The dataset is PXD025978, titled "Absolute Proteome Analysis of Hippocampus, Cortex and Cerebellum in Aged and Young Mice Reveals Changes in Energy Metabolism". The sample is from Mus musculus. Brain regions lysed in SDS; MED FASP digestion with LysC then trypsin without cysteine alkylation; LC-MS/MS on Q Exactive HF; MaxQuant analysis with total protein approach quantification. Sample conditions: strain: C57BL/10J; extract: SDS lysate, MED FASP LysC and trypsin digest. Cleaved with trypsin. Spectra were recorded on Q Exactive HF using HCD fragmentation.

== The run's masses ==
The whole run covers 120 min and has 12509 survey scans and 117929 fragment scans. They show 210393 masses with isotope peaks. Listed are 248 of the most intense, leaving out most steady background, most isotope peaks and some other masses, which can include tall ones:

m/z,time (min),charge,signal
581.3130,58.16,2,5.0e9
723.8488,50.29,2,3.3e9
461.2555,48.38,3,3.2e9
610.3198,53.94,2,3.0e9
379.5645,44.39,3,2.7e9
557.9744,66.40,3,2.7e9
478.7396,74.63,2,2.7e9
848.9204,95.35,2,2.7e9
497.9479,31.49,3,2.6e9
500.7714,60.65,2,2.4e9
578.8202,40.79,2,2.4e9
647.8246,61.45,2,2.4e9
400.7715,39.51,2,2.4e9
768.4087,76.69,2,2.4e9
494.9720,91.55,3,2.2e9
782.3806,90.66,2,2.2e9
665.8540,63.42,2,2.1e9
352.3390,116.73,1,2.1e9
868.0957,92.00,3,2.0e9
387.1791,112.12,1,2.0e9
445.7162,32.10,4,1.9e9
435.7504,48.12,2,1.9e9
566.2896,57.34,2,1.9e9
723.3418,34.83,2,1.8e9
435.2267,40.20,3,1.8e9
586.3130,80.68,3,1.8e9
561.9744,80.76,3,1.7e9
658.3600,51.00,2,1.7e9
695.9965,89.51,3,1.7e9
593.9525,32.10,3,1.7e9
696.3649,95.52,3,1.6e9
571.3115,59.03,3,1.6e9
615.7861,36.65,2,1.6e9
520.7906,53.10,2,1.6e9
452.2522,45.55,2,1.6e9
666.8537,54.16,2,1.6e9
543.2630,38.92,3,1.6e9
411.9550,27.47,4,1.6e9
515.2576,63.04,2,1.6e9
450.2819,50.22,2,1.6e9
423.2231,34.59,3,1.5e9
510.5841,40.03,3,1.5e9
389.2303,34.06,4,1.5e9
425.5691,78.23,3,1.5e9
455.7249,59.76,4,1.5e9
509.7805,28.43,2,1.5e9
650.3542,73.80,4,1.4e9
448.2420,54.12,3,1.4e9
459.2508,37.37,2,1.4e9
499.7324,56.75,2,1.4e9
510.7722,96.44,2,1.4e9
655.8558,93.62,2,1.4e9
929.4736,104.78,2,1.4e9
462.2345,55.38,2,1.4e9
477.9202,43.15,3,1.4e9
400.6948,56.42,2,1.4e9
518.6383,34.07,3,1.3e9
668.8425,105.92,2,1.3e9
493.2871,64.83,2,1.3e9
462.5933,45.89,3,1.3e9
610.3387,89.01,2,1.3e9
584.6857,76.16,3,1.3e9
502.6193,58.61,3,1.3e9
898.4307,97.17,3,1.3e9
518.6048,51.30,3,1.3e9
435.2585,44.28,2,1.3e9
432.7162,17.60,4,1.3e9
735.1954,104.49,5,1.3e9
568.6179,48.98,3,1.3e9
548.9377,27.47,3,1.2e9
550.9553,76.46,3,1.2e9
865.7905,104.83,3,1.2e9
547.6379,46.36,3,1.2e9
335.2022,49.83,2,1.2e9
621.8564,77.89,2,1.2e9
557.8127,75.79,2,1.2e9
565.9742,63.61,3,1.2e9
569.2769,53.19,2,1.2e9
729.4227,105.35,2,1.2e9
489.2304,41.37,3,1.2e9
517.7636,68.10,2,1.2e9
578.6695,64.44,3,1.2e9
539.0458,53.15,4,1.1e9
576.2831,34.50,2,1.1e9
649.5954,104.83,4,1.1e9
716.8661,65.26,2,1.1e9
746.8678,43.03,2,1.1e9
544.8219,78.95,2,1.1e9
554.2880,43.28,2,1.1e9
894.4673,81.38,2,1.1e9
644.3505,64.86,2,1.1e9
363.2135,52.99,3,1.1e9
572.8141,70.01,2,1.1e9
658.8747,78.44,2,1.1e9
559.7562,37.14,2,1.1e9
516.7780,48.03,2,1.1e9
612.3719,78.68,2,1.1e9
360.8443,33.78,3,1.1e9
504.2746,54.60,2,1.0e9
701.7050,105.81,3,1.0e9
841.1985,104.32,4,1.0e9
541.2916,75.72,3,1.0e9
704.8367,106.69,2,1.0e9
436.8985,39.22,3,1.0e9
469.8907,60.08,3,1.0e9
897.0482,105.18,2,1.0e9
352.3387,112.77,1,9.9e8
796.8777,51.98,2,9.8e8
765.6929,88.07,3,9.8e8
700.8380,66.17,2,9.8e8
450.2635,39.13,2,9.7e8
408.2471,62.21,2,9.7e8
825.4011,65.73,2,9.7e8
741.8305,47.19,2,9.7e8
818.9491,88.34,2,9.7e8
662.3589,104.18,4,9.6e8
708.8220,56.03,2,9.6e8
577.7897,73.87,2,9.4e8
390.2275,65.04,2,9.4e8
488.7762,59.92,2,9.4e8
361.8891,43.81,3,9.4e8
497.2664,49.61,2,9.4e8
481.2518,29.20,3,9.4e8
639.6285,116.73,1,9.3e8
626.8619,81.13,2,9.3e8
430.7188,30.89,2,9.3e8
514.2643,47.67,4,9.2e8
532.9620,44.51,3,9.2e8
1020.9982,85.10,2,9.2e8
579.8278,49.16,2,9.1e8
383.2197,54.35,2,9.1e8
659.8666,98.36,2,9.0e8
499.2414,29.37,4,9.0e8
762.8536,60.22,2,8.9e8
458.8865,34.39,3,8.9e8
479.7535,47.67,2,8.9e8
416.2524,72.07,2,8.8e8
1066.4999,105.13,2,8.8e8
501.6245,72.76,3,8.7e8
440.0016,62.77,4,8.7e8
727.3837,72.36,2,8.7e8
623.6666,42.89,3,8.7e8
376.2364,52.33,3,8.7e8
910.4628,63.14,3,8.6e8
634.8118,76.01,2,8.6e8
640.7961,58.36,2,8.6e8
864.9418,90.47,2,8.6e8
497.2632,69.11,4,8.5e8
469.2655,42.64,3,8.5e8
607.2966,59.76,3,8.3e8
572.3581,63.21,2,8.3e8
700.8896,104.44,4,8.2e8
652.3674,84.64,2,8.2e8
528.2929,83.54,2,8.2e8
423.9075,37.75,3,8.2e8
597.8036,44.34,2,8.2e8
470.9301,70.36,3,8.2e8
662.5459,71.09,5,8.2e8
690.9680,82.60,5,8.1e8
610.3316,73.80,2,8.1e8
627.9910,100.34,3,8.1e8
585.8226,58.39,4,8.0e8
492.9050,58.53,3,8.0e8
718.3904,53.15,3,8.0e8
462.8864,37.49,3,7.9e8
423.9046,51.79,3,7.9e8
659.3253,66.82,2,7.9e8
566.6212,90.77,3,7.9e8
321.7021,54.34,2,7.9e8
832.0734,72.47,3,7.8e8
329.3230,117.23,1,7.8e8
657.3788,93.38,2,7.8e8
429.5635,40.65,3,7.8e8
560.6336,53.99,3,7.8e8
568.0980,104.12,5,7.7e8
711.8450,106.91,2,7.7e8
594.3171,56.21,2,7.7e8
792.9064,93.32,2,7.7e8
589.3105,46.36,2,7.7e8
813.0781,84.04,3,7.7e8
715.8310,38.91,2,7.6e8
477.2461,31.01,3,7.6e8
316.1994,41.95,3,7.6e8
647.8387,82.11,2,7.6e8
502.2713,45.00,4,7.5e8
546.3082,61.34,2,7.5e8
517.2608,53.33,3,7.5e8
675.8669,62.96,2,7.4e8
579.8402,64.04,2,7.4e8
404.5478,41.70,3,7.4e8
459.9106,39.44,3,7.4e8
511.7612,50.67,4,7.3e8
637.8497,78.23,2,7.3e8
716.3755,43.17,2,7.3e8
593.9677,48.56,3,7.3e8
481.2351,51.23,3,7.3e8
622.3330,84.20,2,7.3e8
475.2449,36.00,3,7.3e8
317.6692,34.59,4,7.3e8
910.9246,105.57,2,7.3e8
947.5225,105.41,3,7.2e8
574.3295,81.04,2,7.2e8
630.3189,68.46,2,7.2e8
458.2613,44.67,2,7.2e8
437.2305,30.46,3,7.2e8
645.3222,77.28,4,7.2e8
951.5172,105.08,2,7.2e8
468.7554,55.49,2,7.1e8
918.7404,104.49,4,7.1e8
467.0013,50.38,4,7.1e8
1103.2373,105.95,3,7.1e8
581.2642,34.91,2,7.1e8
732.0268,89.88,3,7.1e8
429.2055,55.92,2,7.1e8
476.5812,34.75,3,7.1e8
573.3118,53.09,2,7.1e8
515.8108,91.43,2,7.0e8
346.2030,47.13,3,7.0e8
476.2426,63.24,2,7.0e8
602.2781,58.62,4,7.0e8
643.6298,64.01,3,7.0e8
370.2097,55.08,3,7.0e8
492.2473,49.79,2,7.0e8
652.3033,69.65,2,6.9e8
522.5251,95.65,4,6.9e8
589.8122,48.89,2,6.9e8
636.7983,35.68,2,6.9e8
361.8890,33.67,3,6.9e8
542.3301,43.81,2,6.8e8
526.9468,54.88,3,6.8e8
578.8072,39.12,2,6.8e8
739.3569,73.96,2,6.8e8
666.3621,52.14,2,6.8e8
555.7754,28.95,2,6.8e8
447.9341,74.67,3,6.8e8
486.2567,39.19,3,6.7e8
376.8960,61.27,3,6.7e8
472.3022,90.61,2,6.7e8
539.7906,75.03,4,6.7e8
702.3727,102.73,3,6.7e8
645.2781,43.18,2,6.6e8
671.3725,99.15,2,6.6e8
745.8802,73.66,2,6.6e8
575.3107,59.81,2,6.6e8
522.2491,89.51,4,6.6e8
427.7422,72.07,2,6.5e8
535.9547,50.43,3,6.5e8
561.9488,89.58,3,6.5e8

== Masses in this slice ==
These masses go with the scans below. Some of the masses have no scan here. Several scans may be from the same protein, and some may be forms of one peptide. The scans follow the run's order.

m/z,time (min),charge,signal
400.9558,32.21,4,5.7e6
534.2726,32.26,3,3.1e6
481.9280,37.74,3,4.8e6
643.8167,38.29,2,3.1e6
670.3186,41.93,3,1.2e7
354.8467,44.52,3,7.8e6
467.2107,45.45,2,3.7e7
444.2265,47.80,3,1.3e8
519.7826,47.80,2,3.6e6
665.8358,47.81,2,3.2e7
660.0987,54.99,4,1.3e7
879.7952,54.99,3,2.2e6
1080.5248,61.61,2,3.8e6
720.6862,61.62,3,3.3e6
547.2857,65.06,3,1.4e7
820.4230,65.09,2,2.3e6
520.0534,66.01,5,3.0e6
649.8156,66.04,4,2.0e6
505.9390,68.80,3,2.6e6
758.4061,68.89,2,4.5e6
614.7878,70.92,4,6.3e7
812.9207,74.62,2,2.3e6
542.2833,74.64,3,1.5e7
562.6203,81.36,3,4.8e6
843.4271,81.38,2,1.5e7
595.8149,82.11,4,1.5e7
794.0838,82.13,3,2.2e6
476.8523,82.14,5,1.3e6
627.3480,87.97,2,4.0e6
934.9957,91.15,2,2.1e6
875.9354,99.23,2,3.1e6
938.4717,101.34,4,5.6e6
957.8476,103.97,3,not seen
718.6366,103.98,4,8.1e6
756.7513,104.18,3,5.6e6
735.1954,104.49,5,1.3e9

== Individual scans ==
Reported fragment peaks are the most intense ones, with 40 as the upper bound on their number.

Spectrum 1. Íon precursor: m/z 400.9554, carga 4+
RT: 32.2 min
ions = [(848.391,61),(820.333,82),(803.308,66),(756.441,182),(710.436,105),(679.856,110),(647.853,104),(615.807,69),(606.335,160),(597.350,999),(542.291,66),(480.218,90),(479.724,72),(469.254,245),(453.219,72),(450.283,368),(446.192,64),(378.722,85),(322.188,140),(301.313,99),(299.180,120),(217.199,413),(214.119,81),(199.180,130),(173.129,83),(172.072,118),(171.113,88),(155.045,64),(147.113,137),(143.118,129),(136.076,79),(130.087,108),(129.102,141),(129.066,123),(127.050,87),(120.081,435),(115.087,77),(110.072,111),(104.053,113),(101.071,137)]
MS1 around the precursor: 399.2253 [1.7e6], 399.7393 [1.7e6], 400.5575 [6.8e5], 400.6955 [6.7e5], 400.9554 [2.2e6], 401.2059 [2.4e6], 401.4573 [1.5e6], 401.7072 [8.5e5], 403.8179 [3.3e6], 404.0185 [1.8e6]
Likeliest peptide: AGNM(+15.99)SRGNSLFFRK
Match probability: 0.99
Protein: Mitochondrial carrier homolog 2 (Mtch2, Q791V5)
Annotation: y1 147.113; y3 450.283; y4 597.350; y4(2+) 299.180; y5 710.436; y10(2+) 606.335; y11(2+) 679.856; b2 129.066; b9(2+) 446.192; y1-H2O 129.102; y1-NH3 130.087; y11-CH4SO(2+) 647.853; a2 101.071; internal GN 172.072; imm. M 104.053; imm. F 120.081

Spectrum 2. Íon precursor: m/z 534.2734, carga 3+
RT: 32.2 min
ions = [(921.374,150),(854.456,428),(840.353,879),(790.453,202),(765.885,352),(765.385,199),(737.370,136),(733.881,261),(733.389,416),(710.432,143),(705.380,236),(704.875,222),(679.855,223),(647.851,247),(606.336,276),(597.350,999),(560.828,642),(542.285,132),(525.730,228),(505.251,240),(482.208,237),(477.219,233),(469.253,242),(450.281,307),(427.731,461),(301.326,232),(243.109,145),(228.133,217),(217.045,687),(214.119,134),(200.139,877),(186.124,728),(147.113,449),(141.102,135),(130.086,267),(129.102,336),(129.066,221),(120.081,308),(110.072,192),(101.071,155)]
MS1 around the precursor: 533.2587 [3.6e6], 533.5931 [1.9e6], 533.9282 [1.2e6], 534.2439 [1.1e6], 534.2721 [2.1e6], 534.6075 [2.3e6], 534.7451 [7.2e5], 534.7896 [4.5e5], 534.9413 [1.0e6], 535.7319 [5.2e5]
Same neutral mass as scan 1, in a different charge state and at about the same time. Recurring here: scan 1's b2, y1, y3, y4, y5, y10(2+) and y11(2+).
Likeliest peptide: AGNM(+15.99)SRGNSLFFRK
Match probability: 0.99
Protein: Mitochondrial carrier homolog 2 (Mtch2, Q791V5)
Annotation: y1 147.113; y3 450.281; y4 597.350; y5 710.432; y10(2+) 606.336; y11(2+) 679.855; y13(2+) 765.385; b2 129.066; b3 243.109; y1-H2O 129.102; y1-NH3 130.086; y11-CH4SO(2+) 647.851; y13-CH4SO(2+) 733.389; a2 101.071; imm. F 120.081; y13(2+)+i 765.885

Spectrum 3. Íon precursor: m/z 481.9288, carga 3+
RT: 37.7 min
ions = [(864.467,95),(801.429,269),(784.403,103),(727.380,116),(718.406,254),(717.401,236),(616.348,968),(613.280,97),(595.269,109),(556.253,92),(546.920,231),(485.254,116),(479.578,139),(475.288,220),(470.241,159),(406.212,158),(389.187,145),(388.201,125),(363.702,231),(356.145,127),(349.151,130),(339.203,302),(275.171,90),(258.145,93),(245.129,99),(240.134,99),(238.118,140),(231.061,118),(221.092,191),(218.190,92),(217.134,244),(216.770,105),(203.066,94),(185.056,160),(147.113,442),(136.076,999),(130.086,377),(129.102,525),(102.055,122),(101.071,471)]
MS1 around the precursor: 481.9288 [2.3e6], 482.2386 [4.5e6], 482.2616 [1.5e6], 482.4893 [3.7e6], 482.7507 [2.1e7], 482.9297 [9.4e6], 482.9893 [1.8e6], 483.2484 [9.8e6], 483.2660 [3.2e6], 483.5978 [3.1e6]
Likeliest peptide: EKPEELGSVTVQK
Match probability: 0.99
Protein: Mitochondrial carrier homolog 2 (Mtch2, Q791V5)
Annotation: y1 147.113; y2 275.171; y4 475.288; y7 718.406; b2 258.145; b5 613.280; y1-H2O 129.102; y1-NH3 130.086; b2-H2O 240.134; b5-H2O 595.269; a1 102.055; internal PEE 356.145; imm. Q 101.071

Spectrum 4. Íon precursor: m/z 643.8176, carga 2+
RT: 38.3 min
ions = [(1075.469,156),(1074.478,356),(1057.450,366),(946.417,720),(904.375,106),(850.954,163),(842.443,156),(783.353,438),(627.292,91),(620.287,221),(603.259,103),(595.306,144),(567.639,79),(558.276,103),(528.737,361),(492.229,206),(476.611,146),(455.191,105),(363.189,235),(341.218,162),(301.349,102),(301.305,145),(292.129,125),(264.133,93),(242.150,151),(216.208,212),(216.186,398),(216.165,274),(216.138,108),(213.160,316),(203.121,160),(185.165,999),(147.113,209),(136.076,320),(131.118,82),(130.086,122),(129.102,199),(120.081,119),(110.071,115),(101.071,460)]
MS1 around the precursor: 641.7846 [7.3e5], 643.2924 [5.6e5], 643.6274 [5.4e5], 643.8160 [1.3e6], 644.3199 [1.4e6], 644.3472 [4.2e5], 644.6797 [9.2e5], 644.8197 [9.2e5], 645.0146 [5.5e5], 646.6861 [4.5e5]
Likeliest peptide: VLQYYQESEK
Match probability: 0.99
Protein: Mitochondrial carrier homolog 2 (Mtch2, Q791V5)
Annotation: y1 147.113; y3 363.189; y4 492.229; y5 620.287; y6 783.353; y7 946.417; y8 1074.478; b2 213.160; b3 341.218; y1-H2O 129.102; y1-NH3 130.086; y5-NH3 603.259; y8-NH3 1057.450; y8-H2O(2+) 528.737; a2 185.165; internal LQ 242.150; internal QY-CO 264.133; internal QY 292.129; internal QYY 455.191; imm. Q 101.071; imm. Y 136.076

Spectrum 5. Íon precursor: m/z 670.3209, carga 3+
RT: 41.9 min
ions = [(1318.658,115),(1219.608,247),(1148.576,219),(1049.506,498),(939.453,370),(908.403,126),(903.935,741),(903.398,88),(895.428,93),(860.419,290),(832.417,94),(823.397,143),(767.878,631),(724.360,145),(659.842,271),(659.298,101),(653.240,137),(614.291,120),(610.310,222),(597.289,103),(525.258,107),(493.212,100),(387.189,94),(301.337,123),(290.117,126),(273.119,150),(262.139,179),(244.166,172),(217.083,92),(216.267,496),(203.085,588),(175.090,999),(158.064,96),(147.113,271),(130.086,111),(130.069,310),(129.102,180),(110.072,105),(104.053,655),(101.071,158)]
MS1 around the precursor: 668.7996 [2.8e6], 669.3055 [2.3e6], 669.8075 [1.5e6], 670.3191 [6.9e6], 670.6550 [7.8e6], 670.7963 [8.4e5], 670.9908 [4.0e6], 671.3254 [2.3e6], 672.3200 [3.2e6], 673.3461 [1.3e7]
Likeliest peptide: MASGQSEVAVGMSREQVDK
Match probability: 0.99
Protein: Exopolyphosphatase PRUNE1 (Prune1, Q8BIW1)
Annotation: y1 147.113; y2 262.139; y9 1049.506; y9(2+) 525.258; y10 1148.576; y11 1219.608; y11(2+) 610.310; y12(2+) 659.842; y13(2+) 724.360; y14(2+) 767.878; y16(2+) 860.419; y17(2+) 903.935; y18(2+) 939.453; b2 203.085; b3 290.117; y1-H2O 129.102; y1-NH3 130.086; y15-NH3(2+) 823.397; y17-NH3(2+) 895.428; a2 175.090; internal SE 217.083; internal SGQ 273.119; internal SEVA 387.189; imm. Q 101.071; imm. M 104.053

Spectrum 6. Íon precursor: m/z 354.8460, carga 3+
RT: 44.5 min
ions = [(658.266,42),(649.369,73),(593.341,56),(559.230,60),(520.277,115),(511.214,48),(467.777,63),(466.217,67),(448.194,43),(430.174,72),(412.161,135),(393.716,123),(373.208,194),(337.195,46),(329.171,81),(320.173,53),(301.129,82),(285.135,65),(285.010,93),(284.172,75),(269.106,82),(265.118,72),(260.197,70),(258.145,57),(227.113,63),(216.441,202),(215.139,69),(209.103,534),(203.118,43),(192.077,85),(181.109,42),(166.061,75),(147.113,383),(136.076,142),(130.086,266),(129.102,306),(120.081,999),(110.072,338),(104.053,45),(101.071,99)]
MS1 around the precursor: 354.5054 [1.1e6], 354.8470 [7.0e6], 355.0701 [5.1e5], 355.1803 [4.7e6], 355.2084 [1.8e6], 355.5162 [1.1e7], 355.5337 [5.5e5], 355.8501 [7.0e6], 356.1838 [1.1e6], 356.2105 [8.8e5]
Likeliest peptide: LEYHFPEK
Match probability: 0.99
Protein: 3-phosphoinositide-dependent protein kinase 1 (Pdpk1, Q9Z2A0)
Annotation: y1 147.113; y3 373.208; y4 520.277; y5(2+) 329.171; y1-H2O 129.102; y1-NH3 130.086; y2-H2O 258.145; y7-H2O(2+) 466.217; a2 215.139; internal HF 285.135; internal YH 301.129; internal EYH-H2O 412.161; internal EYH 430.174; internal YHF 448.194; imm. H 110.072; imm. F 120.081; imm. Y 136.076

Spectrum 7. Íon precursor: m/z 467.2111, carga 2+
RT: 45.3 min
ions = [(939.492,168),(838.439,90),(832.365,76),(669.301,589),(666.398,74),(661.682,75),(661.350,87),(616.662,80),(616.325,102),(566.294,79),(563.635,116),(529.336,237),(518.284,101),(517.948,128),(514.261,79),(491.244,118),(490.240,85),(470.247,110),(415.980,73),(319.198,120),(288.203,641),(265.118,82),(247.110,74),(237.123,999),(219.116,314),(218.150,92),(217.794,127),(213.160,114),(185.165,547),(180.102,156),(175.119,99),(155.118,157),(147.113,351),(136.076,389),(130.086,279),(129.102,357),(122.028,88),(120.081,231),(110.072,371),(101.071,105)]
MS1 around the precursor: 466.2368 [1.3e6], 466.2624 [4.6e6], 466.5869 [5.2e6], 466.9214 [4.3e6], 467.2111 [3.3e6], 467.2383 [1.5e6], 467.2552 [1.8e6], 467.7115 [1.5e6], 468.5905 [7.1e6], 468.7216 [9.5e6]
Likeliest peptide: TYCYDLR
Match probability: 0.99
Protein: Mitochondrial carrier homolog 2 (Mtch2, Q791V5)
Annotation: y1 175.119; y2 288.203; y4 566.294; y5 669.301; y6 832.365; b2 265.118; b2-H2O 247.110; a2 237.123; imm. Y 136.076
Likely interfering peptide: VIM(+15.99)VTGDHPITAK (3+, m/z 466.59): y1 147.113; b2 213.160; y2 218.150; y3 319.198; y5 529.336; y8 838.439; y9 939.492

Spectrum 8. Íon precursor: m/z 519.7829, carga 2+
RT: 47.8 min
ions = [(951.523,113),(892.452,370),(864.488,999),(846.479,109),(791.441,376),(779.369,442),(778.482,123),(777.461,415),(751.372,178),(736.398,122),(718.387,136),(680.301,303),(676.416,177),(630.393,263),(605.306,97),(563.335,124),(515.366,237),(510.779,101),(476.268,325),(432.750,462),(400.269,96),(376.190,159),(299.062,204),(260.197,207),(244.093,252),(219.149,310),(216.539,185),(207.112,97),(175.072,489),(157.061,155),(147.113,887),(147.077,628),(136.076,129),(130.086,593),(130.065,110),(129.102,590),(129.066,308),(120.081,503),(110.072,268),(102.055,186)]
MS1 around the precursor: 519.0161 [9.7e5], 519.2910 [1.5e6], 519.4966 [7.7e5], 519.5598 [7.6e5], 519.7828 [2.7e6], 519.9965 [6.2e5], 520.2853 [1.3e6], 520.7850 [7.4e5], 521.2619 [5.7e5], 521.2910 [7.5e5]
Likeliest peptide: SSSFDRVIK
Match probability: 0.99
Protein: Mitochondrial carrier homolog 2 (Mtch2, Q791V5)
Annotation: y1 147.113; y2 260.197; y4 515.366; y5 630.393; y6 777.461; y7 864.488; y7(2+) 432.750; y8 951.523; y8(2+) 476.268; b2 175.072; b6 680.301; b7 779.369; b8 892.452; y1-H2O 129.102; y1-NH3 130.086; y7-H2O 846.479; b2-H2O 157.061; b3-H2O 244.093; a2 147.077; a7 751.372; parent-H2O(2+) 510.779; imm. F 120.081

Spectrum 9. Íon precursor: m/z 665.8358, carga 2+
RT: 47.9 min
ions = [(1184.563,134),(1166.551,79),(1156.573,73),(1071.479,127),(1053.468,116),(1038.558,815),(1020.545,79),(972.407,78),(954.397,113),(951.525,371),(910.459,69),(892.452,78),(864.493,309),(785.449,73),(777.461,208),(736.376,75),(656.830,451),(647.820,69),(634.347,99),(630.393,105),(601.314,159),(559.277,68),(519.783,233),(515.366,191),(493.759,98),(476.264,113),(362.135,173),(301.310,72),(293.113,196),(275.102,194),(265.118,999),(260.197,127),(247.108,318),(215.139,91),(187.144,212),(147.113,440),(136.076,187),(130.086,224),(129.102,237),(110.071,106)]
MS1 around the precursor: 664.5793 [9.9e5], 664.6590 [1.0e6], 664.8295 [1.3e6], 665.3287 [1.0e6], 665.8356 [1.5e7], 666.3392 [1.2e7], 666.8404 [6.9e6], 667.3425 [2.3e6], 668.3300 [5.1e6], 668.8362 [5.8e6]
Relative to scan 8, this peptide measures about 292.11 Da heavier. The two peak together, so the shorter may have broken off the longer in the ion source. The peaks in common include that scan's y1, y2, y4, y5, y6, y7, y8 and y8(2+). Moved by the same mass: that scan's b6 to 972.407 (b8 here), b7 to 1071.479 (b9 here), b8 to 1184.563 (b10 here).
Likeliest peptide: EYSSSFDRVIK
Match probability: 0.99
Protein: Mitochondrial carrier homolog 2 (Mtch2, Q791V5)
Annotation: y1 147.113; y2 260.197; y4 515.366; y5 630.393; y6 777.461; y7 864.493; y8 951.525; y8(2+) 476.264; y9 1038.558; y9(2+) 519.783; y10(2+) 601.314; b2 293.113; b8 972.407; b9 1071.479; b10 1184.563; y1-H2O 129.102; y1-NH3 130.086; y9-H2O 1020.545; b2-H2O 275.102; b3-H2O 362.135; b8-H2O 954.397; b9-H2O 1053.468; b10-H2O 1166.551; a2 265.118; parent-H2O(2+) 656.830; imm. Y 136.076

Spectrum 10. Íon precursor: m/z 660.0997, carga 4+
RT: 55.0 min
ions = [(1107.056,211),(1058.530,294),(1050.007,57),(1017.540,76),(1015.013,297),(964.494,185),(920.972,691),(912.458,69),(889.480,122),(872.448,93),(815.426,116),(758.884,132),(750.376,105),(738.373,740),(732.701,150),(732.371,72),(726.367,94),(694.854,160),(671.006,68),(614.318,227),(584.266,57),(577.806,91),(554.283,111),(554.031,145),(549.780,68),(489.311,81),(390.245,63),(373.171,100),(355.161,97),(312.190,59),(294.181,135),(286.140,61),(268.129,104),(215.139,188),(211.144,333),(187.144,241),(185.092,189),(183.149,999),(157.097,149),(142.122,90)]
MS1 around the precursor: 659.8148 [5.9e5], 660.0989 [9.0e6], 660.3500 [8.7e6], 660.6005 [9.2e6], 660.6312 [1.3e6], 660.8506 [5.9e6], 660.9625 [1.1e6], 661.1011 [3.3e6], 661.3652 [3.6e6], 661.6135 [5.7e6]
Likeliest peptide: LTPIPSTSPNLQAYHQGNTQVSRK
Match probability: 0.99
Protein: Exopolyphosphatase PRUNE1 (Prune1, Q8BIW1)
Annotation: y3 390.245; y4 489.311; y8 889.480; y9 1017.540; y10(2+) 577.806; y12(2+) 694.854; y13(2+) 758.884; y14(2+) 815.426; y15(2+) 872.448; y16(2+) 920.972; y16(3+) 614.318; y17(2+) 964.494; y18(2+) 1015.013; y19(2+) 1058.530; y20(2+) 1107.056; y20(3+) 738.373; b2 215.139; b3 312.190; y13-NH3(2+) 750.376; y16-NH3(2+) 912.458; y19-NH3(2+) 1050.007; b3-H2O 294.181; a2 187.144; internal PS-CO 157.097; internal PI-CO 183.149; internal PS 185.092; internal PI 211.144; internal PST-H2O 268.129; internal PST 286.140; internal PSTS 373.171; internal PSTSPN 584.266

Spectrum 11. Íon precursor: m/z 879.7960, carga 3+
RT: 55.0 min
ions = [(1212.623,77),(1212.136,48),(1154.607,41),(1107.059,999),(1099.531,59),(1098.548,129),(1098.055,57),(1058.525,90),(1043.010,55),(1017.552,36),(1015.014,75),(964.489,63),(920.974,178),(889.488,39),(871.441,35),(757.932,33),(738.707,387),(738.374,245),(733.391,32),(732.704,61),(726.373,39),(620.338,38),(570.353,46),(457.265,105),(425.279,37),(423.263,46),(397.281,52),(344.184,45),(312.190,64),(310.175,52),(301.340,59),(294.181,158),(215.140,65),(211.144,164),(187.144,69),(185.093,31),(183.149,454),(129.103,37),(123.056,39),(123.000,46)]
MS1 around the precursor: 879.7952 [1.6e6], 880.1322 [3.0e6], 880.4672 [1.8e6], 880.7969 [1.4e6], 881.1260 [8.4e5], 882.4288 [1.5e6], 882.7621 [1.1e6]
Same neutral mass as scan 10, at another charge and at about the same time. The peaks in common include that scan's b3, y8, y9, y16(2+), y17(2+), y18(2+), y19(2+) and y20(2+).
Likeliest peptide: LTPIPSTSPNLQAYHQGNTQVSRK
Match probability: 0.90
Protein: Exopolyphosphatase PRUNE1 (Prune1, Q8BIW1)
Annotation: y8 889.488; y9 1017.552; y10 1154.607; y16(2+) 920.974; y17(2+) 964.489; y18(2+) 1015.014; y19(2+) 1058.525; y20(2+) 1107.059; y22(2+) 1212.136; b2 215.140; b3 312.190; b4 425.279; y1-H2O 129.103; y20-H2O(2+) 1098.055; y20-NH3(2+) 1098.548; b3-H2O 294.181; a2 187.144; a4 397.281; internal PI-CO 183.149; internal PS 185.093; internal PI 211.144

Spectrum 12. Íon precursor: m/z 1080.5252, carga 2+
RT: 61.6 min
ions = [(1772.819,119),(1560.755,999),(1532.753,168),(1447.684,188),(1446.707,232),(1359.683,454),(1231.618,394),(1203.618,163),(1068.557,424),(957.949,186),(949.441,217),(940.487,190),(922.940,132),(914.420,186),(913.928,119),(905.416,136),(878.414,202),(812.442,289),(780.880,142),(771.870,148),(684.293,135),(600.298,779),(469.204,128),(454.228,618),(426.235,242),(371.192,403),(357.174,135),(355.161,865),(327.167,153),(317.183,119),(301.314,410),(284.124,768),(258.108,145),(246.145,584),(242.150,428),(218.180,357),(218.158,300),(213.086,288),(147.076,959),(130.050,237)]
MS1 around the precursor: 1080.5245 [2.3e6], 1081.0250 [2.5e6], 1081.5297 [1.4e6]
Likeliest peptide: IQEVWRQQYQSNPDAAVQ
Match probability: 0.99
Protein: 3-phosphoinositide-dependent protein kinase 1 (Pdpk1, Q9Z2A0)
Annotation: y1 147.076; y2 246.145; y3 317.183; y6 600.298; b2 242.150; b3 371.192; b6 812.442; b8 1068.557; b9 1231.618; b10 1359.683; b11 1446.707; b12 1560.755; b12(2+) 780.880; b14 1772.819; b16(2+) 957.949; y1-NH3 130.050; b12-H2O(2+) 771.870; b14-NH3(2+) 878.414; b15-NH3(2+) 913.928; b16-NH3(2+) 949.441; a9 1203.618; a12 1532.753; internal PD 213.086; internal QE 258.108; internal PDA 284.124; internal PDAA 355.161; internal QEV 357.174; internal PDAAV 454.228

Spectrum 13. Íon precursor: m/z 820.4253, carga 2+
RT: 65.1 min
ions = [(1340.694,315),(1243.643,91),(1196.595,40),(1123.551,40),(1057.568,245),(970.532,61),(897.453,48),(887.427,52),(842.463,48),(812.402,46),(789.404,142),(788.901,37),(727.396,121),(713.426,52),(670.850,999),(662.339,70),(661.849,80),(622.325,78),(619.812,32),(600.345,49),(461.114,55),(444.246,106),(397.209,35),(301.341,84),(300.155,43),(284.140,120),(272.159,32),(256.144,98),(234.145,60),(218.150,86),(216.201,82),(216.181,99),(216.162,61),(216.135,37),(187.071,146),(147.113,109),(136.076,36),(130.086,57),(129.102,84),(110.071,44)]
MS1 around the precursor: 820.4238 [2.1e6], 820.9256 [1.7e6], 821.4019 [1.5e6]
Likeliest peptide: GEIPWSQELRPEAK
Match probability: 0.99
Protein: 3-phosphoinositide-dependent protein kinase 1 (Pdpk1, Q9Z2A0)
Annotation: y1 147.113; y2 218.150; y4 444.246; y5 600.345; y6 713.426; y8 970.532; y9 1057.568; y10 1243.643; y10(2+) 622.325; y11 1340.694; y11(2+) 670.850; y12(2+) 727.396; b2 187.071; b3 300.155; b4 397.209; b10 1196.595; y1-H2O 129.102; y1-NH3 130.086; y11-H2O(2+) 661.849; y11-NH3(2+) 662.339; a3 272.159; internal PW-CO 256.144; internal PW 284.140

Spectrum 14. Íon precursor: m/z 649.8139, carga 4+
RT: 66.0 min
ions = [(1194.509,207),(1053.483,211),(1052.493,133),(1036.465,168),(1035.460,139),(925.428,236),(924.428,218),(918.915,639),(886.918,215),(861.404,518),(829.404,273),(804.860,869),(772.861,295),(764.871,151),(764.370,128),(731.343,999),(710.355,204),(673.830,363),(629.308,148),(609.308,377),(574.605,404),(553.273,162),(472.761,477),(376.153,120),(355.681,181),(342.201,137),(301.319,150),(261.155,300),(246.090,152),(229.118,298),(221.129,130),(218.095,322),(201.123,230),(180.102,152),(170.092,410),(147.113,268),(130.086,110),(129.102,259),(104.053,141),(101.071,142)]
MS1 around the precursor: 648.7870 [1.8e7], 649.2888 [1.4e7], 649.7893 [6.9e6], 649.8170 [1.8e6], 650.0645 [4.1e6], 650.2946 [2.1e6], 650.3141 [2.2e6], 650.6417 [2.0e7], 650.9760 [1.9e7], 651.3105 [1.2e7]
Likeliest peptide: TFFVHTPNRTYYLMDPSGNAHK
Match probability: 0.60
Protein: 3-phosphoinositide-dependent protein kinase 1 (Pdpk1, Q9Z2A0), if the peptide is right
Annotation: y1 147.113; y7 710.355; y7(2+) 355.681; b12(2+) 764.370; y1-H2O 129.102; y1-NH3 130.086; y10-NH3 1052.493; b11-H2O(2+) 673.830; a2 221.129; imm. M 104.053; b12(2+)+i 764.871

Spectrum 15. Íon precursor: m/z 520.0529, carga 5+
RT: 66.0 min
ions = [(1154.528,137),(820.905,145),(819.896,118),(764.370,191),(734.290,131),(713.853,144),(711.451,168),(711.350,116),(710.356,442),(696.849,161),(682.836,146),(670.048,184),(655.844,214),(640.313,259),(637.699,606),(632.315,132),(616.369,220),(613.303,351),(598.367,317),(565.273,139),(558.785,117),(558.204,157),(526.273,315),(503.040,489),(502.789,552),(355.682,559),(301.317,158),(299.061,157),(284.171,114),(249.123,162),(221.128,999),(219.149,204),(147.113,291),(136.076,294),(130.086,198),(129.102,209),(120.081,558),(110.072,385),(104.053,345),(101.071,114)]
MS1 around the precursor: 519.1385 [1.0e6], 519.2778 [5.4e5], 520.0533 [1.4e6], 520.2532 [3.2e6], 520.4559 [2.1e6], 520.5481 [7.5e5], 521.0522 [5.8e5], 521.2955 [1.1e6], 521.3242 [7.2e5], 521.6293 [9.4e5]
Likeliest peptide: TFFVHTPNRTYYLMDPSGNAHK
Match probability: 0.90
Protein: 3-phosphoinositide-dependent protein kinase 1 (Pdpk1, Q9Z2A0)
Annotation: y1 147.113; y2 284.171; y5 526.273; y6 613.303; y7 710.356; y7(2+) 355.682; b2 249.123; b5 632.315; b11(2+) 682.836; b12(2+) 764.370; b13(2+) 820.905; y1-H2O 129.102; y1-NH3 130.086; a2 221.128; imm. M 104.053; imm. H 110.072; imm. F 120.081; imm. Y 136.076

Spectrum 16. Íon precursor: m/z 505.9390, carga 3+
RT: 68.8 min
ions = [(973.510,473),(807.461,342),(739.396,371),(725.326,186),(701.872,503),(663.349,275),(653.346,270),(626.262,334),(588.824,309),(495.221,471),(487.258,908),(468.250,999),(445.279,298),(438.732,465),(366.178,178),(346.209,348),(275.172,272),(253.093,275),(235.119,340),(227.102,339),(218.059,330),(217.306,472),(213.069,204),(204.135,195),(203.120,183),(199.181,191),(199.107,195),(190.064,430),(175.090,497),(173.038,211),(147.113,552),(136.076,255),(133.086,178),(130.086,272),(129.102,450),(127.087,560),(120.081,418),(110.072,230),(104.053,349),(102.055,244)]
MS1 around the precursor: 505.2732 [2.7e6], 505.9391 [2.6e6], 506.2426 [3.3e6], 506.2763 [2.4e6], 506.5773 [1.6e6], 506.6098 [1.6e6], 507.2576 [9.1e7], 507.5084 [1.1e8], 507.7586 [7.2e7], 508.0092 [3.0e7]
Likeliest peptide: NCVILPHIGSATYK
Match probability: 0.90
Protein: Glyoxylate reductase/hydroxypyruvate reductase (Grhpr, Q91Z53)
Annotation: y1 147.113; y7 739.396; y8(2+) 438.732; y9 973.510; y9(2+) 487.258; b2 218.059; y1-H2O 129.102; y1-NH3 130.086; a2 190.064; imm. H 110.072; imm. Y 136.076
Likely interfering peptide: DHIEMVESMVAAGK (3+, m/z 506.24): y2 204.135; b2 253.093; y3 275.172; y4 346.209; b3 366.178; y5 445.279; b4 495.221; b5 626.262; y7 663.349; b6 725.326

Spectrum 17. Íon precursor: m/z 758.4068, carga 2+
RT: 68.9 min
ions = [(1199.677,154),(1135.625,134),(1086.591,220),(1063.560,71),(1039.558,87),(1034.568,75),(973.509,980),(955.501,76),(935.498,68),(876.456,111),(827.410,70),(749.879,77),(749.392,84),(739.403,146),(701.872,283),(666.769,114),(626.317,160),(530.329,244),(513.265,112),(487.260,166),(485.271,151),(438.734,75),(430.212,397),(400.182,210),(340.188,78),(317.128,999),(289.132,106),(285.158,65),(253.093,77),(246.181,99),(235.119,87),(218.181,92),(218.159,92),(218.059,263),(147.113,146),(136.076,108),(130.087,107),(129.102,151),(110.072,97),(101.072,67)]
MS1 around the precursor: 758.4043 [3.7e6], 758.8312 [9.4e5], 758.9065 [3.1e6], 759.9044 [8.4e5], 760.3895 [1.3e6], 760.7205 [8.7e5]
The same neutral mass as scan 16, in a different charge state and at about the same time. Recurring here: scan 16's b2, y1, y7, y8(2+), y9 and y9(2+).
Likeliest peptide: NCVILPHIGSATYK
Match probability: 0.90
Protein: Glyoxylate reductase/hydroxypyruvate reductase (Grhpr, Q91Z53)
Annotation: y1 147.113; y6 626.317; y7 739.403; y8 876.456; y8(2+) 438.734; y9 973.509; y9(2+) 487.260; y10 1086.591; y11 1199.677; b2 218.059; b3 317.128; b4 430.212; y1-H2O 129.102; y1-NH3 130.087; y9-H2O 955.501; a3 289.132; parent-H2O(2+) 749.392; internal PH 235.119; imm. H 110.072; imm. Y 136.076

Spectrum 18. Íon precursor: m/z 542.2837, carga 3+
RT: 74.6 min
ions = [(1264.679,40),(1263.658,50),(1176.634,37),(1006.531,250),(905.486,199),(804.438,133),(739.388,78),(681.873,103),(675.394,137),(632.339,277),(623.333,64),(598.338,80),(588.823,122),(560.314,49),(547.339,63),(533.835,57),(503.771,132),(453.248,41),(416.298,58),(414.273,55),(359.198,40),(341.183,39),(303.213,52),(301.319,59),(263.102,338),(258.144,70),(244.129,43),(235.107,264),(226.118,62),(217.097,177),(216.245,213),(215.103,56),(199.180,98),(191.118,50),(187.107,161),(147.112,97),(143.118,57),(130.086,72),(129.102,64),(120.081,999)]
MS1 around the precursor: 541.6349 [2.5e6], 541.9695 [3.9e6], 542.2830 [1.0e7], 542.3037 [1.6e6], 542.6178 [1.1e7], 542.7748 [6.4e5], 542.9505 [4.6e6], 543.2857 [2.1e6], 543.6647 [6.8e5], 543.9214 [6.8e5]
Likeliest peptide: FDVSGLTTEQMLRK
Match probability: 0.99
Protein: Exopolyphosphatase PRUNE1 (Prune1, Q8BIW1)
Annotation: y1 147.112; y2 303.213; y3 416.298; y4 547.339; y5 675.394; y6 804.438; y7 905.486; y7(2+) 453.248; y8 1006.531; y8(2+) 503.771; y9(2+) 560.314; y10 1176.634; y10(2+) 588.823; y11 1263.658; y11(2+) 632.339; y12(2+) 681.873; y13(2+) 739.388; b2 263.102; y1-H2O 129.102; y1-NH3 130.086; y11-H2O(2+) 623.333; a2 235.107; internal VS 187.107; internal DV 215.103; internal VSG-H2O 226.118; internal VSG 244.129; internal SGL 258.144; imm. F 120.081

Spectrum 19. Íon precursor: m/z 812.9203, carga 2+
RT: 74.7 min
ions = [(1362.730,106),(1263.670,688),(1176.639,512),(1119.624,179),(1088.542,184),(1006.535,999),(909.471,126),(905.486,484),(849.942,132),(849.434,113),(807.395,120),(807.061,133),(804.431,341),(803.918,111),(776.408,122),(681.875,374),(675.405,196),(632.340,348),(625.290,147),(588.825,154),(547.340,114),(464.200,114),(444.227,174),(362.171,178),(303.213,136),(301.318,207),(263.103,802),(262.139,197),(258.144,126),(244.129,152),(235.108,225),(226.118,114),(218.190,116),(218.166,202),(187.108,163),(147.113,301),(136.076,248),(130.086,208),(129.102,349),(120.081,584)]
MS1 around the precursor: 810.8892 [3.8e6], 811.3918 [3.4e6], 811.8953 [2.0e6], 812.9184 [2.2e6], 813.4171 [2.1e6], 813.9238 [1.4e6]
Same neutral mass as scan 18, at another charge and at about the same time. The peaks in common include that scan's y6, y7, y8, y10, y10(2+), y11, y11(2+) and y12(2+).
Likeliest peptide: FDVSGLTTEQMLRK
Match probability: 0.99
Protein: Exopolyphosphatase PRUNE1 (Prune1, Q8BIW1)
Annotation: y1 147.113; y2 303.213; y4 547.340; y6 804.431; y7 905.486; y8 1006.535; y9 1119.624; y10 1176.639; y10(2+) 588.825; y11 1263.670; y11(2+) 632.340; y12 1362.730; y12(2+) 681.875; b2 263.103; b3 362.171; y1-H2O 129.102; y1-NH3 130.086; a2 235.108; parent-H2O(2+) 803.918; internal VS 187.108; internal VSG-H2O 226.118; internal VSG 244.129; internal SGL 258.144; imm. F 120.081

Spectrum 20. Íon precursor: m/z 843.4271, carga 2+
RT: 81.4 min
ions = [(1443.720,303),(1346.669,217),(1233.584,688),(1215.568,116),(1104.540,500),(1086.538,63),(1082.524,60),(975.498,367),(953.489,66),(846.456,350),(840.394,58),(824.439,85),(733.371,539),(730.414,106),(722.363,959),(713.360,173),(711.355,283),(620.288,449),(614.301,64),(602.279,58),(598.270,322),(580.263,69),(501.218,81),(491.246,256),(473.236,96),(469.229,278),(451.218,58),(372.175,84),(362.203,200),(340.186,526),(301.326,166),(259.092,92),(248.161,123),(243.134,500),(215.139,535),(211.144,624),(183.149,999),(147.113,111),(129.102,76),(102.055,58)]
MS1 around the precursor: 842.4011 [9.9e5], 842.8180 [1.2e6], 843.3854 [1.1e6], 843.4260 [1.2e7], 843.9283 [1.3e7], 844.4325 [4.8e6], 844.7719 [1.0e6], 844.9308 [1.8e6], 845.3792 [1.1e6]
Likeliest peptide: LEPLEEEIIEENTK
Match probability: 0.99
Protein: N-terminal EF-hand calcium-binding protein 1 (Necab1, Q8BG18)
Annotation: y1 147.113; y2 248.161; y3 362.203; y4 491.246; y5 620.288; y6 733.371; y7 846.456; y8 975.498; y9 1104.540; y10 1233.584; y11 1346.669; y12 1443.720; y12(2+) 722.363; b2 243.134; b3 340.186; b6 711.355; b7 840.394; b8 953.489; y1-H2O 129.102; y4-H2O 473.236; y5-H2O 602.279; y9-H2O 1086.538; y10-H2O 1215.568; y12-H2O(2+) 713.360; a2 215.139; internal PL-CO 183.149; internal PL 211.144; internal EE 259.092; internal LEE 372.175; internal EPLE 469.229; internal LEEE 501.218; internal PLEEE 598.270; imm. E 102.055

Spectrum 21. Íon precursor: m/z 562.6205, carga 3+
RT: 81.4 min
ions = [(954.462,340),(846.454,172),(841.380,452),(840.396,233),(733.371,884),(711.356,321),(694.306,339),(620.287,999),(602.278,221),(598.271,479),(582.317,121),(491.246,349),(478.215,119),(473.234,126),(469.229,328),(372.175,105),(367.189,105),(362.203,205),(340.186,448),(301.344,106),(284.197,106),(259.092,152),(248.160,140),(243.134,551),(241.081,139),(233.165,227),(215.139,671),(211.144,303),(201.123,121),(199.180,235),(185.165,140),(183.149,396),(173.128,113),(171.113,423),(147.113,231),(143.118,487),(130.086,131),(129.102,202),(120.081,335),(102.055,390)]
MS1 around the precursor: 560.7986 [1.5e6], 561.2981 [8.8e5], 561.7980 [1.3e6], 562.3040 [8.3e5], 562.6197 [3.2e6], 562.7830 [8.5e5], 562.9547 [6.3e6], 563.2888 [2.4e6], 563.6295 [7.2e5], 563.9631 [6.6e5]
Same neutral mass as scan 20, in a different charge state and at about the same time. The peaks in common include scan 20's b7, y1, y2, y3, y4, y5, y6 and y7.
Likeliest peptide: LEPLEEEIIEENTK
Match probability: 0.99
Protein: N-terminal EF-hand calcium-binding protein 1 (Necab1, Q8BG18)
Annotation: y1 147.113; y2 248.160; y3 362.203; y4 491.246; y5 620.287; y6 733.371; y6(2+) 367.189; y7 846.454; b2 243.134; b3 340.186; b5 582.317; b6 711.356; b7 840.396; y1-H2O 129.102; y1-NH3 130.086; y4-H2O 473.234; y5-H2O 602.278; a2 215.139; internal PL-CO 183.149; internal PL 211.144; internal EE-H2O 241.081; internal EE 259.092; internal LEE 372.175; internal EPLE 469.229; internal PLEEE 598.271; imm. E 102.055

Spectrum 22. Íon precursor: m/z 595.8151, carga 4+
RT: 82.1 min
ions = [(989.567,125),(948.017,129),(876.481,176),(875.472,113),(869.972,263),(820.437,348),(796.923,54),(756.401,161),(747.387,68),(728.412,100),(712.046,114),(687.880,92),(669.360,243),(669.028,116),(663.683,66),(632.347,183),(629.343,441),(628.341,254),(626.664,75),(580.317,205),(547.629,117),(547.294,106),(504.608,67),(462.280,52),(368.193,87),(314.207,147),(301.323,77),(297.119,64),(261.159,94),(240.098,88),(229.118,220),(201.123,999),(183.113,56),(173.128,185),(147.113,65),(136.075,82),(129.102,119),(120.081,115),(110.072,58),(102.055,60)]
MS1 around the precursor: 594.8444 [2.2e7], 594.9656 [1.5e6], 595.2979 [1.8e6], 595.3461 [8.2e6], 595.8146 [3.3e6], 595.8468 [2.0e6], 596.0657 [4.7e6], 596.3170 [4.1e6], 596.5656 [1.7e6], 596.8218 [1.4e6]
Likeliest peptide: DLEQGVVGAHGLLCRLSDRVDK
Match probability: 0.90
Protein: Glyoxylate reductase/hydroxypyruvate reductase (Grhpr, Q91Z53)
Annotation: y1 147.113; y12(2+) 687.880; y13(2+) 756.401; y13(3+) 504.608; y15(2+) 820.437; y15(3+) 547.294; y16(2+) 869.972; y16(3+) 580.317; y18(2+) 948.017; b2 229.118; y1-H2O 129.102; a2 201.123; imm. E 102.055; imm. H 110.072; y15(3+)+i 547.629

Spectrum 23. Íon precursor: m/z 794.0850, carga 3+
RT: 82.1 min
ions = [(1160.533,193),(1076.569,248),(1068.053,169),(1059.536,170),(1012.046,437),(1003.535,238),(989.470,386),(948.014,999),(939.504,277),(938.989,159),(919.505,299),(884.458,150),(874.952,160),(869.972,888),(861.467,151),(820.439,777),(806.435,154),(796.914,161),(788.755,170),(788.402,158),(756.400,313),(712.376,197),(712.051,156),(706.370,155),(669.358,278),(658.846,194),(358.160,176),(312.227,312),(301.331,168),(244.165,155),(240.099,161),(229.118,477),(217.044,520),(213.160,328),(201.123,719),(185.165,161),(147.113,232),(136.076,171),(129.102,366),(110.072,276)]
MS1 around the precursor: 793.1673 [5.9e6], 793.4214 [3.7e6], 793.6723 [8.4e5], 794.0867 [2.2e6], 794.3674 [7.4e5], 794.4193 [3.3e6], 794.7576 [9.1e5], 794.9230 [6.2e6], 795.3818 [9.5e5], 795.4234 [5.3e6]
The same neutral mass as scan 22, at another charge and at about the same time. The peaks in common include scan 22's b2, y1, y13(2+), y15(2+), y16(2+) and y18(2+).
Likeliest peptide: DLEQGVVGAHGLLCRLSDRVDK
Match probability: 0.90
Protein: Glyoxylate reductase/hydroxypyruvate reductase (Grhpr, Q91Z53)
Annotation: y1 147.113; y13(2+) 756.400; y15(2+) 820.439; y16(2+) 869.972; y17(2+) 919.505; y18(2+) 948.014; y19(2+) 1012.046; y20(2+) 1076.569; b2 229.118; b3 358.160; b17(2+) 874.952; y1-H2O 129.102; y16-NH3(2+) 861.467; y18-NH3(2+) 939.504; y19-NH3(2+) 1003.535; y20-NH3(2+) 1068.053; b10-NH3 989.470; a2 201.123; parent-NH3(3+) 788.402; imm. H 110.072

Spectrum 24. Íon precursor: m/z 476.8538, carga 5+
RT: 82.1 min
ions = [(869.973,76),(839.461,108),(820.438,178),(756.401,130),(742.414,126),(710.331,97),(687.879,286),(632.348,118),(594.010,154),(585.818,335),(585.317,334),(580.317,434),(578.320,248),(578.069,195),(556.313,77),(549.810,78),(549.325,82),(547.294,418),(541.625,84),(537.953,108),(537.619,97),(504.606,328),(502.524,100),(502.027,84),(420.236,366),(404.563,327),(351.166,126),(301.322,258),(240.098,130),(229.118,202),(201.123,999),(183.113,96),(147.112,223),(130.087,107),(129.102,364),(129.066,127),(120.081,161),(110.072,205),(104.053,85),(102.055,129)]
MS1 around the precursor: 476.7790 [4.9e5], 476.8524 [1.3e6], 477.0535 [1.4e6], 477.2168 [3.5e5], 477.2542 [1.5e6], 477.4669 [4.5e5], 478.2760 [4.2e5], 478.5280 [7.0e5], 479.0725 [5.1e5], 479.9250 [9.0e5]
The same neutral mass as scan 23, at another charge and at about the same time. Recurring here: that scan's b2, y1, y15(2+) and y16(2+).
Likeliest peptide: DLEQGVVGAHGLLCRLSDRVDK
Match probability: 0.90
Protein: Glyoxylate reductase/hydroxypyruvate reductase (Grhpr, Q91Z53)
Annotation: y1 147.112; y12(2+) 687.879; y13(3+) 504.606; y15(2+) 820.438; y15(3+) 547.294; y16(2+) 869.973; y16(3+) 580.317; b2 229.118; y1-H2O 129.102; y1-NH3 130.087; a2 201.123; internal GA 129.066; imm. E 102.055; imm. H 110.072

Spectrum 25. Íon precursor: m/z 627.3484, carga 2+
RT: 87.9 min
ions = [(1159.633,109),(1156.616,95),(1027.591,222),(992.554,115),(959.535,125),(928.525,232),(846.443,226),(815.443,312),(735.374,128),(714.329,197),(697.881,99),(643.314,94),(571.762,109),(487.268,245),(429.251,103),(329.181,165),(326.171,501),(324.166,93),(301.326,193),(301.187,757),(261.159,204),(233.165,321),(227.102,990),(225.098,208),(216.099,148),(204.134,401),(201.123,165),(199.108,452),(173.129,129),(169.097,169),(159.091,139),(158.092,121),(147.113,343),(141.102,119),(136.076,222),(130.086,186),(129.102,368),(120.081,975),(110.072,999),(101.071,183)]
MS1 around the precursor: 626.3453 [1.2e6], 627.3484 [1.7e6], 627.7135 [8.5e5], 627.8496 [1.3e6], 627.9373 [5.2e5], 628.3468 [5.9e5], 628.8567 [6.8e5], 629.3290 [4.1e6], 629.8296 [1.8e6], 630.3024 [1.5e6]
Likeliest peptide: PEVLSIQWPGK
Match probability: 0.99
Protein: N-terminal EF-hand calcium-binding protein 1 (Necab1, Q8BG18)
Annotation: y1 147.113; y2 204.134; y3 301.187; y4 487.268; y7 815.443; y8 928.525; y9 1027.591; b2 227.102; b3 326.171; y1-H2O 129.102; y1-NH3 130.086; a2 199.108; internal LS-CO 173.129; internal LS 201.123; internal SIQ 329.181; imm. Q 101.071; imm. W 159.091

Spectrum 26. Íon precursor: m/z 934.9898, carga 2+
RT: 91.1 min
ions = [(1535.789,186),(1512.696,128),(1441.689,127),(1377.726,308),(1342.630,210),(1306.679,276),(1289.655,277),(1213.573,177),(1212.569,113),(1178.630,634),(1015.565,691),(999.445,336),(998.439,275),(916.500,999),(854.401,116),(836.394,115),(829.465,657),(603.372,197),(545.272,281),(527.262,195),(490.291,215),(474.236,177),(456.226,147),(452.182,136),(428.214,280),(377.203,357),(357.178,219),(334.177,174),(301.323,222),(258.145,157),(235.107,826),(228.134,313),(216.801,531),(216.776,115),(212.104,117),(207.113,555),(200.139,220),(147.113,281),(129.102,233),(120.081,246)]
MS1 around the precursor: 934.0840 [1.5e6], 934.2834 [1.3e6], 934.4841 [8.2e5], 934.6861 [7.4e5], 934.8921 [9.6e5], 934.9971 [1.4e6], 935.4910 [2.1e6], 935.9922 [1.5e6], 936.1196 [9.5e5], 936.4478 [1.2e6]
Likeliest peptide: SFVGTAQYVSPELLTEK
Match probability: 0.99
Protein: 3-phosphoinositide-dependent protein kinase 1 (Pdpk1, Q9Z2A0)
Annotation: y1 147.113; y3 377.203; y4 490.291; y5 603.372; y7 829.465; y8 916.500; y9 1015.565; y10 1178.630; y11 1306.679; y12 1377.726; y14 1535.789; b2 235.107; b3 334.177; b8 854.401; y1-H2O 129.102; y2-H2O 258.145; y11-NH3 1289.655; b5-H2O 474.236; b6-H2O 545.272; b8-H2O 836.394; a2 207.113; imm. F 120.081

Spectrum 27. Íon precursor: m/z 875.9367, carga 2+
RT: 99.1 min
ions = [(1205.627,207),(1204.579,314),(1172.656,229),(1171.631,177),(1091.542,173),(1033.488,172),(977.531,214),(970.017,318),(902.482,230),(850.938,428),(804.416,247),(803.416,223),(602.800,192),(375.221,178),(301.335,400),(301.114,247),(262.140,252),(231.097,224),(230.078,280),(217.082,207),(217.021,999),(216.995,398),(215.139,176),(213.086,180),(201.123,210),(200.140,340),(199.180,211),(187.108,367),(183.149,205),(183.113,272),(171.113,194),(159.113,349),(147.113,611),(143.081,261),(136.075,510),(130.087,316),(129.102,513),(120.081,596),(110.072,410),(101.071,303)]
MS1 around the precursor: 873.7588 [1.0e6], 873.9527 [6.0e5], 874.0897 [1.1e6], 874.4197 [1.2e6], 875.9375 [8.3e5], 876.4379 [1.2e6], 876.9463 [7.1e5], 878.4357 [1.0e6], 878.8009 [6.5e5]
Likeliest peptide: SVTEEDLEEFQLALK
Match probability: 0.55
Protein: N-terminal EF-hand calcium-binding protein 1 (Necab1, Q8BG18), if the peptide is right
Annotation: y1 147.113; y8 977.531; y10 1205.627; b2 187.108; y1-H2O 129.102; y1-NH3 130.087; a2 159.113; imm. Q 101.071; imm. F 120.081

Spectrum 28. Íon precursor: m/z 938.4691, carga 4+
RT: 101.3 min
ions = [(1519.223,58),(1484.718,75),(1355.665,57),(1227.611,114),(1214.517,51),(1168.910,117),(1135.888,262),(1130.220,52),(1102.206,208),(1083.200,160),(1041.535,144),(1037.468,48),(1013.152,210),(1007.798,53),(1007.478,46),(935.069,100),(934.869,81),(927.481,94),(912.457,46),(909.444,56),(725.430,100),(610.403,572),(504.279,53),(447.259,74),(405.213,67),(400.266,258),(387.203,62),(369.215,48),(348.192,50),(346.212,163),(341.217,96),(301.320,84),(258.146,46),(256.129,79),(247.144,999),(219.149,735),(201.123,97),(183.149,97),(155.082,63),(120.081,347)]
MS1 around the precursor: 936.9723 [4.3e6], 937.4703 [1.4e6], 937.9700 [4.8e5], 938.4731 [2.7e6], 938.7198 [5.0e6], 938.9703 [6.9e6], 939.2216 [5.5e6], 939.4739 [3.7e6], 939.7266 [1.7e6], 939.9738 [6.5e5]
Likeliest peptide: VFVTGPLPAEGRAALAQAADCEVEQWNSDDPIPRK
Match probability: 0.90
Protein: Glyoxylate reductase/hydroxypyruvate reductase (Grhpr, Q91Z53)
Annotation: y3 400.266; y5 610.403; y6 725.430; y8 927.481; y9 1041.535; y10 1227.611; y11 1355.665; y12 1484.718; y28(2+) 1519.223; y28(3+) 1013.152; y30(3+) 1083.200; y31(3+) 1102.206; y32(3+) 1135.888; y33(3+) 1168.910; b2 247.144; b3 346.212; b4 447.259; b5 504.279; a2 219.149; internal GP 155.082; internal VT 201.123; internal TGP 256.129; internal VTG 258.146; internal FVT 348.192; internal TGPL 369.215; internal FVTG 405.213; imm. F 120.081

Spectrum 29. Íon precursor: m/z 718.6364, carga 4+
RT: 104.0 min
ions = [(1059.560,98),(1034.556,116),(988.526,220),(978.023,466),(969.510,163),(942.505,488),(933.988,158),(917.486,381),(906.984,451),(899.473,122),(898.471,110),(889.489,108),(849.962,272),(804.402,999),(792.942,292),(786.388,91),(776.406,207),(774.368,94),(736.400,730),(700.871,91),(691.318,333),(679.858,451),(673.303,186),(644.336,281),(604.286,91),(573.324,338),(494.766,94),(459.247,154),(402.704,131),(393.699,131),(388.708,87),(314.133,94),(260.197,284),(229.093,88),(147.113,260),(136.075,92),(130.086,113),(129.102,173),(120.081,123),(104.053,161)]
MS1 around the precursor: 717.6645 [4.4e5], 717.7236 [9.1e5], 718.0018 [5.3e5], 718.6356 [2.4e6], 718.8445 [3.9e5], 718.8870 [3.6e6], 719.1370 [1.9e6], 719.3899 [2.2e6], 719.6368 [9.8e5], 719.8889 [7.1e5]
Likeliest peptide: TRNTMSLLAANNLLAGLRGEAMPSELK
Match probability: 0.99
Protein: Glyoxylate reductase/hydroxypyruvate reductase (Grhpr, Q91Z53)
Annotation: y1 147.113; y2 260.197; y5 573.324; y13(2+) 679.858; y14(2+) 736.400; y16(2+) 849.962; y17(2+) 906.984; y18(2+) 942.505; y19(2+) 978.023; y20(2+) 1034.556; b5 604.286; b6 691.318; b7 804.402; b7(2+) 402.704; b8 917.486; b8(2+) 459.247; b9 988.526; b9(2+) 494.766; b10 1059.560; b13(2+) 700.871; y1-H2O 129.102; y1-NH3 130.086; y17-NH3(2+) 898.471; y18-NH3(2+) 933.988; y19-NH3(2+) 969.510; b6-H2O 673.303; b7-H2O 786.388; b7-H2O(2+) 393.699; b8-H2O 899.473; a7 776.406; a8 889.489; internal NN 229.093; internal PSE 314.133; imm. M 104.053

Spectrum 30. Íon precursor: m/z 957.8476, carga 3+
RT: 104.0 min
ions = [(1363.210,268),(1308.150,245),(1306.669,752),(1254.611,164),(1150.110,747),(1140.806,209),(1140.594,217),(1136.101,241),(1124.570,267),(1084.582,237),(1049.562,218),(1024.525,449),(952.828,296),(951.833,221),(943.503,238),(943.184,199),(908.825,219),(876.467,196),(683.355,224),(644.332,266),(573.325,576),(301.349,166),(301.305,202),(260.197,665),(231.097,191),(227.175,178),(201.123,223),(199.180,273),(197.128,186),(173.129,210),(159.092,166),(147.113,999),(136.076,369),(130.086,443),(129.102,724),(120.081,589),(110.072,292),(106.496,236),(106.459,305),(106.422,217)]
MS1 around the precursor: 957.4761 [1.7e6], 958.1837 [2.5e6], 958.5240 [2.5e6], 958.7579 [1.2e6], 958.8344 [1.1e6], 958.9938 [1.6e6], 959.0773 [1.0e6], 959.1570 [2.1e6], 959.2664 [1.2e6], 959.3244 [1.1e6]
The same neutral mass as scan 29, in a different charge state and at about the same time. The peaks in common include that scan's y1, y2 and y5.
Likeliest peptide: TRNTMSLLAANNLLAGLRGEAMPSELK
Match probability: 0.60
Protein: Glyoxylate reductase/hydroxypyruvate reductase (Grhpr, Q91Z53), if the peptide is right
Annotation: y1 147.113; y2 260.197; y5 573.325; b12(2+) 644.332; b21(2+) 1084.582; b22(2+) 1150.110; b25(2+) 1306.669; b26(2+) 1363.210; y1-H2O 129.102; y1-NH3 130.086; parent-H2O(3+) 951.833

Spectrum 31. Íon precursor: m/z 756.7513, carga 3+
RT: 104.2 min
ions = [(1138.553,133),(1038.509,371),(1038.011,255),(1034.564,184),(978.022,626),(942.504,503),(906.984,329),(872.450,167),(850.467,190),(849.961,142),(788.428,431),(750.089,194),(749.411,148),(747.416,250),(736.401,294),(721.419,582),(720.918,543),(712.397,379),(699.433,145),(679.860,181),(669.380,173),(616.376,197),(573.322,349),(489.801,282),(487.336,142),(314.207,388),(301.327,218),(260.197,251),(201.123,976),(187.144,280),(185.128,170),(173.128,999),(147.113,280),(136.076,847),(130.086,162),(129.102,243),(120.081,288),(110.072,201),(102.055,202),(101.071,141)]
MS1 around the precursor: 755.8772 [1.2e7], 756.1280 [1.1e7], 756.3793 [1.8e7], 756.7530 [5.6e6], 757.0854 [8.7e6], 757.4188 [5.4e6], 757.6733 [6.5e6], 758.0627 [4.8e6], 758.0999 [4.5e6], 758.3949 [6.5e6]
Relative to scan 29, the neutral mass is about 603.28 Da lighter. Shared peaks include scan 29's y5, y13(2+), y14(2+), y16(2+), y17(2+), y18(2+), y19(2+) and y20(2+). Shifted by that mass: scan 29's b7 to 201.123 (b2 here), b8 to 314.207 (b3 here).
Likeliest peptide: SLLAANNLLAGLRGEAMPSELK
Match probability: 0.99
Protein: Glyoxylate reductase/hydroxypyruvate reductase (Grhpr, Q91Z53)
Annotation: y1 147.113; y2 260.197; y5 573.322; y13(2+) 679.860; y14(2+) 736.401; y16(2+) 849.961; y17(2+) 906.984; y18(2+) 942.504; y19(2+) 978.022; y20(2+) 1034.564; b2 201.123; b3 314.207; y1-H2O 129.102; y1-NH3 130.086; a2 173.128; internal LA 185.128; imm. E 102.055; y16(2+)+i 850.467

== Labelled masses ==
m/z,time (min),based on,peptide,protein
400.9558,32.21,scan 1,AGNM(+15.99)SRGNSLFFRK,Mtch2
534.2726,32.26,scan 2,AGNM(+15.99)SRGNSLFFRK,Mtch2
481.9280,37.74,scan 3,EKPEELGSVTVQK,Mtch2
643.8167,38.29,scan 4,VLQYYQESEK,Mtch2
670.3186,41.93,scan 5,MASGQSEVAVGMSREQVDK,Prune1
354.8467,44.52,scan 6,LEYHFPEK,Pdpk1
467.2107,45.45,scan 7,TYCYDLR,Mtch2
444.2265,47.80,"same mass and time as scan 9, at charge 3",EYSSSFDRVIK,Mtch2
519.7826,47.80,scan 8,SSSFDRVIK,Mtch2
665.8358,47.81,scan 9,EYSSSFDRVIK,Mtch2
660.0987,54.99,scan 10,LTPIPSTSPNLQAYHQGNTQVSRK,Prune1
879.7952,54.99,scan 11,LTPIPSTSPNLQAYHQGNTQVSRK,Prune1
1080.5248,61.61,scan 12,IQEVWRQQYQSNPDAAVQ,Pdpk1
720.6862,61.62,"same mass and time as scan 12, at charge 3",IQEVWRQQYQSNPDAAVQ,Pdpk1
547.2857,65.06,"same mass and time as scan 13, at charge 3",GEIPWSQELRPEAK,Pdpk1
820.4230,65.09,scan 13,GEIPWSQELRPEAK,Pdpk1
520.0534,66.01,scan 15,TFFVHTPNRTYYLMDPSGNAHK,Pdpk1
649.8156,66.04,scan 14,TFFVHTPNRTYYLMDPSGNAHK (uncertain),"Pdpk1, if the peptide is right"
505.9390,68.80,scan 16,NCVILPHIGSATYK,Grhpr
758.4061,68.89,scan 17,NCVILPHIGSATYK,Grhpr
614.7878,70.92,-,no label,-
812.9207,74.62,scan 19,FDVSGLTTEQMLRK,Prune1
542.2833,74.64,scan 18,FDVSGLTTEQMLRK,Prune1
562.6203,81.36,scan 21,LEPLEEEIIEENTK,Necab1
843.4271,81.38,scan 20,LEPLEEEIIEENTK,Necab1
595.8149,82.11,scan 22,DLEQGVVGAHGLLCRLSDRVDK,Grhpr
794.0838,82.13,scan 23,DLEQGVVGAHGLLCRLSDRVDK,Grhpr
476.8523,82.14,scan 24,DLEQGVVGAHGLLCRLSDRVDK,Grhpr
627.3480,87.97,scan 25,PEVLSIQWPGK,Necab1
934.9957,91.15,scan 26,SFVGTAQYVSPELLTEK,Pdpk1
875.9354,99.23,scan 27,SVTEEDLEEFQLALK (uncertain),"Necab1, if the peptide is right"
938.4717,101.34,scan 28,VFVTGPLPAEGRAALAQAADCEVEQWNSDDPIPRK,Grhpr
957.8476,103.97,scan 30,TRNTMSLLAANNLLAGLRGEAMPSELK (uncertain),"Grhpr, if the peptide is right"
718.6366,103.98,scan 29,TRNTMSLLAANNLLAGLRGEAMPSELK,Grhpr
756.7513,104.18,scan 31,SLLAANNLLAGLRGEAMPSELK,Grhpr
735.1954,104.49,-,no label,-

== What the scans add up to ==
- Scans 1, 2, 3, 4, 7, 8 and 9: 6 peptides of Mitochondrial carrier homolog 2 (Mtch2, Q791V5). These scans cover residues 91-122, 275-288 and 294-300 of its 303 residues.
- Scans 5, 10, 11, 18 and 19: 3 peptides of Exopolyphosphatase PRUNE1 (Prune1, Q8BIW1). These scans cover residues 223-236, 326-349 and 368-386 of its 454 residues.
- Scans 6, 12, 13, 15 and 26: 5 peptides of 3-phosphoinositide-dependent protein kinase 1 (Pdpk1, Q9Z2A0). These scans cover residues 244-260, 300-307, 499-512, 516-537 and 542-559 of its 559 residues. Scan 14 may belong here too.
- Scans 16, 17, 22, 23, 24, 28, 29 and 31: 5 peptides of Glyoxylate reductase/hydroxypyruvate reductase (Grhpr, Q91Z53). These scans cover residues 9-65 and 287-327 of its 328 residues. Scan 30 may belong here too.
- Scans 20, 21 and 25: 2 peptides of N-terminal EF-hand calcium-binding protein 1 (Necab1, Q8BG18). These scans cover residues 171-181 and 235-248 of its 352 residues. Scan 27 may belong here too.